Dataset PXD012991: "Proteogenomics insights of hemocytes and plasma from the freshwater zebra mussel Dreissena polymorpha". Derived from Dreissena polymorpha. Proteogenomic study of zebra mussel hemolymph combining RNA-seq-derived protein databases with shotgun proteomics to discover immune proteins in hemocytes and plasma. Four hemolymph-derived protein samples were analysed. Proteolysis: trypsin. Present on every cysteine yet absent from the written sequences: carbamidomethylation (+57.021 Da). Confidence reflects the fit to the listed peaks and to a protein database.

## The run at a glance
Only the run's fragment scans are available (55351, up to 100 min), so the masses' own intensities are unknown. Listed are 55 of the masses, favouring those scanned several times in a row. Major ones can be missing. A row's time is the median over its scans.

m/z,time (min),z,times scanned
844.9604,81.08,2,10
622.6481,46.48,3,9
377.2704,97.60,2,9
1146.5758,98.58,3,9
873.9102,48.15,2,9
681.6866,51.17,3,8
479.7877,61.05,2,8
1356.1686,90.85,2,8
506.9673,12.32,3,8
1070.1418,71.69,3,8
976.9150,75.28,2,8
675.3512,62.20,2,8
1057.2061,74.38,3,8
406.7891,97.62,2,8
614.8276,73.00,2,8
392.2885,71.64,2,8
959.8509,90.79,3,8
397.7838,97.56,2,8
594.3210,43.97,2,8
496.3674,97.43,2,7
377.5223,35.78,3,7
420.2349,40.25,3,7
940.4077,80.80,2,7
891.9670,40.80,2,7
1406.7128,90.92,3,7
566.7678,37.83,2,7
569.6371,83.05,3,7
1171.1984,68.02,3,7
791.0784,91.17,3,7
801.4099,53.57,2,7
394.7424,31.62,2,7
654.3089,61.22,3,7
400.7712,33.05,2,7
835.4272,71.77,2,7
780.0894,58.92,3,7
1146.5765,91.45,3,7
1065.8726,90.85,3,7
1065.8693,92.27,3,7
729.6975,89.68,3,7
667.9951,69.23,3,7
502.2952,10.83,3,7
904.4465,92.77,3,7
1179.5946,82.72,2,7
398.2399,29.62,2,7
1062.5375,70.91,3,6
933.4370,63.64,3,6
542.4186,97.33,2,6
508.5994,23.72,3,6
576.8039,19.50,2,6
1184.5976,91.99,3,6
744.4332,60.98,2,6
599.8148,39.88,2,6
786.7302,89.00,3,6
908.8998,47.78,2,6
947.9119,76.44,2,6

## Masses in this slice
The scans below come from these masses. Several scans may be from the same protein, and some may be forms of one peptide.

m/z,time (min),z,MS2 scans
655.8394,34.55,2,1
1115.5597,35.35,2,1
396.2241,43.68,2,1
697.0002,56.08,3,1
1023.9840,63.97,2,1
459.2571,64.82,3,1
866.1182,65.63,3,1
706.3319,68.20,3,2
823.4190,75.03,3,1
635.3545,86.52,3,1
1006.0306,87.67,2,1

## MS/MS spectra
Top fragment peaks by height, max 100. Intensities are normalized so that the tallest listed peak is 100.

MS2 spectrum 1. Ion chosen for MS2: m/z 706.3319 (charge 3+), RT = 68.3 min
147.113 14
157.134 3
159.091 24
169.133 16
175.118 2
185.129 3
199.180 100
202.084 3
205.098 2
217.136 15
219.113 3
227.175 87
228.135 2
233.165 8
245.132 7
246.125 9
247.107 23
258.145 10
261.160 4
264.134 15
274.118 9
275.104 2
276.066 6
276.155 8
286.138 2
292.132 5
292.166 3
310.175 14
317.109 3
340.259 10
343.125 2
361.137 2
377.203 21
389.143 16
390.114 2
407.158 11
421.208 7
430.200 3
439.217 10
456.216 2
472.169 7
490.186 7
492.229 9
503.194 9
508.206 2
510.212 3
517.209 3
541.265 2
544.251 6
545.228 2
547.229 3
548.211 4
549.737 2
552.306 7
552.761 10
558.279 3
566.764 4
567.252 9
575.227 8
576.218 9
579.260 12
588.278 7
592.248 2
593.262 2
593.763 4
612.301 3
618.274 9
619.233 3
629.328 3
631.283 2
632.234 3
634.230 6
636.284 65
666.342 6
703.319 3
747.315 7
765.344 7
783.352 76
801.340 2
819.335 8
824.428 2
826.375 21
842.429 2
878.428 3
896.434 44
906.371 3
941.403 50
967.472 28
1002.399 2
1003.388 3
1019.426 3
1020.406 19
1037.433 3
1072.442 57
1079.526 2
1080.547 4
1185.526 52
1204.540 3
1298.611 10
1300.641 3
Call: QYDWKDSNLALFGSDTEK, 0.99
Ions assigned: y1 at 147.113, y2 at 276.155, y3 at 377.203, y4 at 492.229, y5 at 579.260, y6 at 636.284, y7 at 783.352, y8 at 896.434, y9 at 967.472, y10 at 1080.547, b2 at 292.132, b3 at 407.158, b8 at 1037.433, y2-H2O at 258.145, y6-H2O at 618.274, y7-H2O at 765.344, y8-H2O at 878.428, b2-H2O at 274.118, b2-NH3 at 275.104, b3-H2O at 389.143, b4-H2O at 575.227, b5-H2O at 703.319, b6-NH3 at 819.335, b7-NH3 at 906.371, b8-H2O at 1019.426, b8-NH3 at 1020.406, b8-H2O^2 at 510.212, b9-NH3^2 at 567.252, a2 at 264.134, int(LA-CO) at 157.134, int(LA) at 185.129, int(SN) at 202.084, int(FG) at 205.098, int(NL) at 228.135, int(LF-CO) at 233.165, int(LF) at 261.160, int(DSN) at 317.109, int(GSDT) at 361.137, imm W at 159.091

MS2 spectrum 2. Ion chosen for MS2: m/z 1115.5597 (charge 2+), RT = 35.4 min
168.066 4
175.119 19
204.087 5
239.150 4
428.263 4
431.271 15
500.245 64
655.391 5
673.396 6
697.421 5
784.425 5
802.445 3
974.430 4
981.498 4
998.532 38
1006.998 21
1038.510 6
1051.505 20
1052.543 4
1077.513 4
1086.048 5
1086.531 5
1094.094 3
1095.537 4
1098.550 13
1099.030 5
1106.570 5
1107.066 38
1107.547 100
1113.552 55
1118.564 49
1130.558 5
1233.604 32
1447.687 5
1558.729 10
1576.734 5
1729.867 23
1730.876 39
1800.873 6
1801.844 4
Call: no confident match

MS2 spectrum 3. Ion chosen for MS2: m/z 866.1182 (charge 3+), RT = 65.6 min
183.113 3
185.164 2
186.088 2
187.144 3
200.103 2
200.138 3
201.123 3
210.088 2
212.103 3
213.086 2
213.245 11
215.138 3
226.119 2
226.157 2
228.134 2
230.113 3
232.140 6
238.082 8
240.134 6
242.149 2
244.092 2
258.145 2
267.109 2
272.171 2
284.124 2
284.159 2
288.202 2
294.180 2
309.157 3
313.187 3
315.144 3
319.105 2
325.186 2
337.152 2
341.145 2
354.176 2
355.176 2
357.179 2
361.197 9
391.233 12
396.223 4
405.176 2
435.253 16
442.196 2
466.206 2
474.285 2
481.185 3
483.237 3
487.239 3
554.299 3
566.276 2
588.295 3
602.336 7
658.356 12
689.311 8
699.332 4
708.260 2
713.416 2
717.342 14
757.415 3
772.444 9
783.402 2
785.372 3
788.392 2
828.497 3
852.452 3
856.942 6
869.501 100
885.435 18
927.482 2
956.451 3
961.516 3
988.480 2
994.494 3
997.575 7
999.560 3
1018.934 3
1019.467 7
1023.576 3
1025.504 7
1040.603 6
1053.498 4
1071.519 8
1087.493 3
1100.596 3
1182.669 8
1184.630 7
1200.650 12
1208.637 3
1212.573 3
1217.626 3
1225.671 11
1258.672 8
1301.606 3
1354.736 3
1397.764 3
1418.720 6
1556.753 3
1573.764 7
Call: KESAATEPAWQTAGQK(carb)PGLQIWR, 0.90
Ions assigned: y2 at 361.197, y3 at 474.285, y4 at 602.336, y6 at 772.444, y7 at 869.501, y7^2 at 435.253, y8 at 1040.603, y10 at 1225.671, y12 at 1397.764, b2 at 258.145, b6 at 588.295, b7 at 717.342, b9 at 885.435, b10 at 1071.519, b15 at 1556.753, y8-NH3 at 1023.576, y10-NH3 at 1208.637, b2-H2O at 240.134, b7-H2O at 699.332, b10-H2O at 1053.498, int(GQ) at 186.088, int(QT-H2O) at 212.103, int(QT) at 230.113, int(LQ) at 242.149, int(WQ) at 315.144, int(PAW) at 355.176, int(PGLQ) at 396.223, int(PAWQ) at 483.237

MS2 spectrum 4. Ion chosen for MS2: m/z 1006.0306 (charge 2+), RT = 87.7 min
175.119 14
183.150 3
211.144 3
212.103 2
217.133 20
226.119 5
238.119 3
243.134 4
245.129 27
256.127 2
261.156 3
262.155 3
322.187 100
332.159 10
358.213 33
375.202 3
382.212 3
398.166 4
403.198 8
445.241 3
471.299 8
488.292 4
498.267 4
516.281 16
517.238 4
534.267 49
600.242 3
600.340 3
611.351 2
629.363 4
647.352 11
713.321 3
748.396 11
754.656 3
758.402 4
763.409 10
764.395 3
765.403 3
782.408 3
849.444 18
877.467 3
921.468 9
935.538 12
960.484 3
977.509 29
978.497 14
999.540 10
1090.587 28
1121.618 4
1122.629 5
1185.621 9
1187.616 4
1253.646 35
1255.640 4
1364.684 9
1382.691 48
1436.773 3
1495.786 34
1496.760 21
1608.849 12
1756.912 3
Call: ASPFLIEYIQTTIPDFR, 0.99
Ions assigned: y1 at 175.119, y2 at 322.187, y4 at 534.267, y5 at 647.352, y6 at 748.396, y7 at 849.444, y8 at 977.509, y9 at 1090.587, y10 at 1253.646, y11 at 1382.691, y12 at 1495.786, y13 at 1608.849, b3 at 256.127, b4 at 403.198, b5 at 516.281, b6 at 629.363, b7 at 758.402, b8 at 921.468, y4-NH3 at 517.238, y8-NH3 at 960.484, b3-H2O at 238.119, b5-H2O at 498.267, b6-H2O at 611.351, a4 at 375.202, int(IP-CO) at 183.150, int(IP) at 211.144, int(PF-CO) at 217.133, int(IE) at 243.134, int(PF) at 245.129, int(FL) at 261.156, int(SPF) at 332.159, int(PFL) at 358.213, int(SPFL) at 445.241, int(PFLI) at 471.299, int(PFLIE) at 600.340

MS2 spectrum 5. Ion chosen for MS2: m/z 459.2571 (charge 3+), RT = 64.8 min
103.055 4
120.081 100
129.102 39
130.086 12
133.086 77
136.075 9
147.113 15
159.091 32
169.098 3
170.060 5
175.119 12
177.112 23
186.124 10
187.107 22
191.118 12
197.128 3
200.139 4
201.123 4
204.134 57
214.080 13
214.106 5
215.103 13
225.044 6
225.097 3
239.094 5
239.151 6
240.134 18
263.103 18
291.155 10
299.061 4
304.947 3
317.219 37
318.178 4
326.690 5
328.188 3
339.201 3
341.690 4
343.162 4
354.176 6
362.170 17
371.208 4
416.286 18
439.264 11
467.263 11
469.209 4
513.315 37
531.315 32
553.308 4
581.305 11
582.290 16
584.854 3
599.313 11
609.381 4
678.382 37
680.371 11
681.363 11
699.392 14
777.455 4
Call: QKNIDVFDVLGK, 0.99
Ions assigned: y1 at 147.113, y2 at 204.134, y3 at 317.219, y4 at 416.286, y5 at 531.315, y6 at 678.382, y7 at 777.455, b3 at 371.208, b5 at 599.313, y1-H2O at 129.102, y1-NH3 at 130.086, y2-H2O at 186.124, y2-NH3 at 187.107, b2-H2O at 239.151, b2-NH3 at 240.134, b2-H2O^2 at 120.081, b3-NH3 at 354.176, b4-NH3 at 467.263, b5-H2O at 581.305, b5-NH3 at 582.290, b5-H2O^2 at 291.155, b6-H2O at 680.371, b6-NH3 at 681.363, int(DV) at 215.103, int(FD) at 263.103, int(IDV) at 328.188, int(NID) at 343.162, int(DVF) at 362.170

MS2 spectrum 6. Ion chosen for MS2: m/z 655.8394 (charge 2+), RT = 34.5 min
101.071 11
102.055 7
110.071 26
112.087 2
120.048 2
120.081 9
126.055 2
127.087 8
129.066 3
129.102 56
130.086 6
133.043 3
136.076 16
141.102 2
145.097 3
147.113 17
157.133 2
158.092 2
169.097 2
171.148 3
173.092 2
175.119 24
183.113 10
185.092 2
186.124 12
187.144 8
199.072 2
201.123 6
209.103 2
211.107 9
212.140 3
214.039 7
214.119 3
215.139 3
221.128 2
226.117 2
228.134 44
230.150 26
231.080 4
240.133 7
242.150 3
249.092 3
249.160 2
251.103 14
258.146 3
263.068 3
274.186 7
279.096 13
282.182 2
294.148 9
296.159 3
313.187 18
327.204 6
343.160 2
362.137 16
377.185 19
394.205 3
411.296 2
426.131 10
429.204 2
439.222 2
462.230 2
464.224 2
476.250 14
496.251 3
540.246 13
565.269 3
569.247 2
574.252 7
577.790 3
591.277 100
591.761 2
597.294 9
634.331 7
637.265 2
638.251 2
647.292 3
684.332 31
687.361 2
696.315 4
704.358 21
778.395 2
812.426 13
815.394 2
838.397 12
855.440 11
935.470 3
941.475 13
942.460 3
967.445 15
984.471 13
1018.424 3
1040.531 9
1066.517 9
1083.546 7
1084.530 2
Call: INVEK(carb)STGTYR, 0.85
Ions assigned: y1 at 175.119, y3 at 439.222, y4 at 496.251, y5 at 597.294, y6 at 684.332, y7 at 855.440, y8 at 984.471, y9 at 1083.546, b2 at 228.134, b3 at 327.204, y1-NH3 at 158.092, y7-NH3 at 838.397, y8-NH3 at 967.445, y9-NH3 at 1066.517, b2-NH3 at 211.107, int(NVE) at 343.160, imm E at 102.055, imm R-NH3 at 112.087, imm Y at 136.076

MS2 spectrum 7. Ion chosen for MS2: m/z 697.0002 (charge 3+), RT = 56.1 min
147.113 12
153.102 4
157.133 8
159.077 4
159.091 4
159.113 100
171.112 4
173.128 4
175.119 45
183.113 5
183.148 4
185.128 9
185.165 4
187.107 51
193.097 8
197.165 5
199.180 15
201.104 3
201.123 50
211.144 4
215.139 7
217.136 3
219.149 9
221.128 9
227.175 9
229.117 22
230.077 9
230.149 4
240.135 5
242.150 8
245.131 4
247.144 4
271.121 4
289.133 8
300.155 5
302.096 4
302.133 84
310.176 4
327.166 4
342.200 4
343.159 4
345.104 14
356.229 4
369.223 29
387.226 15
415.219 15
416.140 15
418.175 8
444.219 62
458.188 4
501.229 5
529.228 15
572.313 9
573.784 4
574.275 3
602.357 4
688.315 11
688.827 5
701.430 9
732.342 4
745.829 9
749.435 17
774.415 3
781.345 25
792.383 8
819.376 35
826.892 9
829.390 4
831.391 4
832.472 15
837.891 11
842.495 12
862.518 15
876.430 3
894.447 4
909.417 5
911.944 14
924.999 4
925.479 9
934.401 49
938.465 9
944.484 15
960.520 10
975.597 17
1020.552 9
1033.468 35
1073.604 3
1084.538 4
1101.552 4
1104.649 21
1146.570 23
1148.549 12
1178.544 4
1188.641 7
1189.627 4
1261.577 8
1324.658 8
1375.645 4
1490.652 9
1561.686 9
Call: SVDIIADNDLVDSCKPGDR, 0.99
Ions assigned: y1 at 175.119, y4 at 444.219, y5 at 572.313, y6 at 732.342, y7 at 819.376, y8 at 934.401, y9 at 1033.468, y10^2 at 573.784, y11 at 1261.577, y12^2 at 688.315, y13 at 1490.652, y13^2 at 745.829, y14 at 1561.686, y14^2 at 781.345, y15^2 at 837.891, b2 at 187.107, b3 at 302.133, b4 at 415.219, a2 at 159.113, int(IA-CO) at 157.133, int(IA) at 185.128, int(II-CO) at 199.180, int(DI-CO) at 201.123, int(II) at 227.175, int(DI) at 229.117, int(DN) at 230.077, int(CK) at 289.133, int(IAD) at 300.155, int(DII) at 342.200, int(NDL) at 343.159, int(DND) at 345.104, int(ADND) at 416.140, int(DNDL) at 458.188

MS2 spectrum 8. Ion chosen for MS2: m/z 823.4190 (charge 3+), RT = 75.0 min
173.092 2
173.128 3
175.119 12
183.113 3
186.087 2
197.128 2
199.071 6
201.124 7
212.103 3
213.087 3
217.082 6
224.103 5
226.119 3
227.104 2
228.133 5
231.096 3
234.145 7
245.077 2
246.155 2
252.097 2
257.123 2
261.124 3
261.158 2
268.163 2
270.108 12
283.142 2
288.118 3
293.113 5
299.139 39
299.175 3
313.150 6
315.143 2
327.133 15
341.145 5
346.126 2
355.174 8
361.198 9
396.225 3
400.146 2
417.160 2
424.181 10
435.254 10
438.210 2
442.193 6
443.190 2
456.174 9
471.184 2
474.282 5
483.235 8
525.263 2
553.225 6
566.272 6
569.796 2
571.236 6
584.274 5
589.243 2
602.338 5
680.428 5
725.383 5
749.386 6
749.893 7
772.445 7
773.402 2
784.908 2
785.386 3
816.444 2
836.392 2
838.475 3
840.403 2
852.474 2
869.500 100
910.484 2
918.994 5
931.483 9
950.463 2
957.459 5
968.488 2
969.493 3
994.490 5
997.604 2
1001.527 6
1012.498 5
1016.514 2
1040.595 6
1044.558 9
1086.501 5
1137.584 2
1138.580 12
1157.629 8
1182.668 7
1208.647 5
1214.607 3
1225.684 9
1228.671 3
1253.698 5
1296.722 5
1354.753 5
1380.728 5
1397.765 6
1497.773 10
Compared with scan 3, the neutral mass is about 128.10 Da lighter. Shared peaks include that scan's y3, y4, y6, y7, y7^2, y8, y10 and y12. Moved by the same mass: scan 3's b7 to 589.243 (b6 here).
Call: ESAATEPAWQTAGQK(carb)PGLQIWR, 0.90
Ions assigned: y1 at 175.119, y2 at 361.198, y3 at 474.282, y4 at 602.338, y6 at 772.445, y7 at 869.500, y7^2 at 435.254, y8 at 1040.595, y10 at 1225.684, y11 at 1296.722, y12 at 1397.765, b2 at 217.082, b3 at 288.118, b6 at 589.243, y7-NH3 at 852.474, y10-NH3 at 1208.647, y12-NH3 at 1380.728, b2-H2O at 199.071, b3-H2O at 270.108, b4-H2O at 341.145, b5-H2O at 442.193, b6-H2O at 571.236, int(AT) at 173.092, int(GQ) at 186.087, int(TE-H2O) at 213.087, int(EP) at 227.104, int(TE) at 231.096, int(AGQ) at 257.123, int(PGL) at 268.163, int(WQ) at 315.143, int(PAW) at 355.174, int(PGLQ) at 396.225, int(PAWQ) at 483.235

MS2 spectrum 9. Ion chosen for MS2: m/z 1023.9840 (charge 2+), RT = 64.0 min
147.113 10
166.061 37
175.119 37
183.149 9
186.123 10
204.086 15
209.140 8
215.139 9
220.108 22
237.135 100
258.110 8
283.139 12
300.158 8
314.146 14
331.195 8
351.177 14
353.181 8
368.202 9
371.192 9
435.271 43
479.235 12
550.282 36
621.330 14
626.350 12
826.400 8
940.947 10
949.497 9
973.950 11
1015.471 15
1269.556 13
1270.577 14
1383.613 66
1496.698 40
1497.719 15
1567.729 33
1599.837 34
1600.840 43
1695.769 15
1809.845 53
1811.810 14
Call: VHNQALNCCSQLADLFR at M+1, 0.99
Ions assigned: y1 at 175.119, y3 at 435.271, y5 at 621.330, y8 at 949.497, y10 at 1269.556, y11 at 1383.613, y13 at 1567.729, y14 at 1695.769, y15 at 1809.845, y16^2 at 973.950, b2 at 237.135, b3 at 351.177, b4 at 479.235, b5 at 550.282, a2 at 209.140, int(NQA) at 314.146

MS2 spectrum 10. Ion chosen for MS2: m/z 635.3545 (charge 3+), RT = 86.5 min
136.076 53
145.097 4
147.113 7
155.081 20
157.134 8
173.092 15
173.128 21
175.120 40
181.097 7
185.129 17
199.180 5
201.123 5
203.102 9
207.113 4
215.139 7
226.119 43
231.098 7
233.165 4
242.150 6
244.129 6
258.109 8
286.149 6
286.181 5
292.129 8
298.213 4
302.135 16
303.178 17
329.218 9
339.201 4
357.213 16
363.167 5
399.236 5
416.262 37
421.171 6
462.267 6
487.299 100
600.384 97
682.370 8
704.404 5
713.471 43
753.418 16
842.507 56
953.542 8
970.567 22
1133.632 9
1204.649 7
Call: ATALLTEAYQELIALQR, 0.99
Ions assigned: y1 at 175.120, y2 at 303.178, y3 at 416.262, y4 at 487.299, y5 at 600.384, y6 at 713.471, y7 at 842.507, y8 at 970.567, y9 at 1133.632, b2 at 173.092, b3 at 244.129, b4 at 357.213, y2-NH3 at 286.149, y3-NH3 at 399.236, y8-NH3 at 953.542, b2-H2O at 155.081, b3-H2O at 226.119, b4-H2O at 339.201, b8-H2O at 753.418, a2 at 145.097, a4 at 329.218, int(AL-CO) at 157.134, int(AL) at 185.129, int(TE-CO) at 203.102, int(LT) at 215.139, int(TE) at 231.098, int(LQ) at 242.150, int(QE) at 258.109, int(YQ) at 292.129, int(ALL) at 298.213, int(TEA) at 302.135, int(AYQ) at 363.167, int(YQE) at 421.171, imm Y at 136.076

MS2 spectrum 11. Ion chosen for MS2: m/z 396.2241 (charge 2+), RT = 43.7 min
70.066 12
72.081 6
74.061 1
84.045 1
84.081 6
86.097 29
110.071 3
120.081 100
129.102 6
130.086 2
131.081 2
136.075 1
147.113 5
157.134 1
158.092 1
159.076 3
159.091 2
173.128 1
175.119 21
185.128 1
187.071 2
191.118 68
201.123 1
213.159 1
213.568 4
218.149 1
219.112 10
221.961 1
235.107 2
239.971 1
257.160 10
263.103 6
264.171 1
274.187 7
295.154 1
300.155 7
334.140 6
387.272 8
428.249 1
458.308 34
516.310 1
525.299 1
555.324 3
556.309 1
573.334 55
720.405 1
Call: AFDAIVR, 0.99
Ions assigned: y1 at 175.119, y2 at 274.187, y3 at 387.272, y4 at 458.308, y5 at 573.334, y6 at 720.405, b2 at 219.112, b3 at 334.140, y1-NH3 at 158.092, y2-NH3 at 257.160, y5-H2O at 555.324, y5-NH3 at 556.309, a2 at 191.118, int(AI-CO) at 157.134, int(DA-CO) at 159.076, int(AI) at 185.128, int(DA) at 187.071, int(IV) at 213.159, int(FD-CO) at 235.107, int(FD) at 263.103, int(DAI) at 300.155, imm V at 72.081, imm L/I at 86.097, imm F at 120.081

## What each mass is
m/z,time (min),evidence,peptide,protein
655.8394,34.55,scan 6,INVEK(carb)STGTYR,RRM domain-containing protein (A0A9D4LIW2)
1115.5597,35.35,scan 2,no label,-
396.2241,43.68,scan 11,AFDAIVR,Uncharacterized protein (A0A9D4M7J5)
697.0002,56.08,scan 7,SVDIIADNDLVDSCKPGDR,DNA replication licensing factor MCM3 (A0A9D3Z3D3)
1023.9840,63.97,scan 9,VHNQALNCCSQLADLFR at M+1,Uncharacterized protein (A0A9D4M7J5)
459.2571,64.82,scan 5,QKNIDVFDVLGK,DNA replication licensing factor MCM3 (A0A9D3Z3D3)
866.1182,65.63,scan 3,KESAATEPAWQTAGQK(carb)PGLQIWR,a variant or close relative of Actin-modulator (A0A9D4GPX7)
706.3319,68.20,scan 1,QYDWKDSNLALFGSDTEK,Actin-modulator (A0A9D4GPX7)
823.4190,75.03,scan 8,ESAATEPAWQTAGQK(carb)PGLQIWR,a variant or close relative of Actin-modulator (A0A9D4GPX7)
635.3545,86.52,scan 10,ATALLTEAYQELIALQR,DNA replication licensing factor MCM3 (A0A9D3Z3D3)
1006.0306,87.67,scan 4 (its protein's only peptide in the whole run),ASPFLIEYIQTTIPDFR,Ribose-phosphate pyrophosphokinase N-terminal domain-containing protein (A0A9D4RJL4) (rests on one peptide)

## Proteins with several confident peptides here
- Scans 1, 3 and 8: 3 peptides of Actin-modulator (DPMN_121119, A0A9D4GPX7) or of its close relatives.
- Scans 5, 7 and 10: 3 peptides of DNA replication licensing factor MCM3 (DPMN_068947, A0A9D3Z3D3). These scans cover residues 63-79, 217-235 and 291-302 of its 691 residues.
- Scans 9 and 11: 2 peptides of Uncharacterized protein (DPMN_034444, A0A9D4M7J5). These scans cover residues 212-218 and 288-304 of its 558 residues.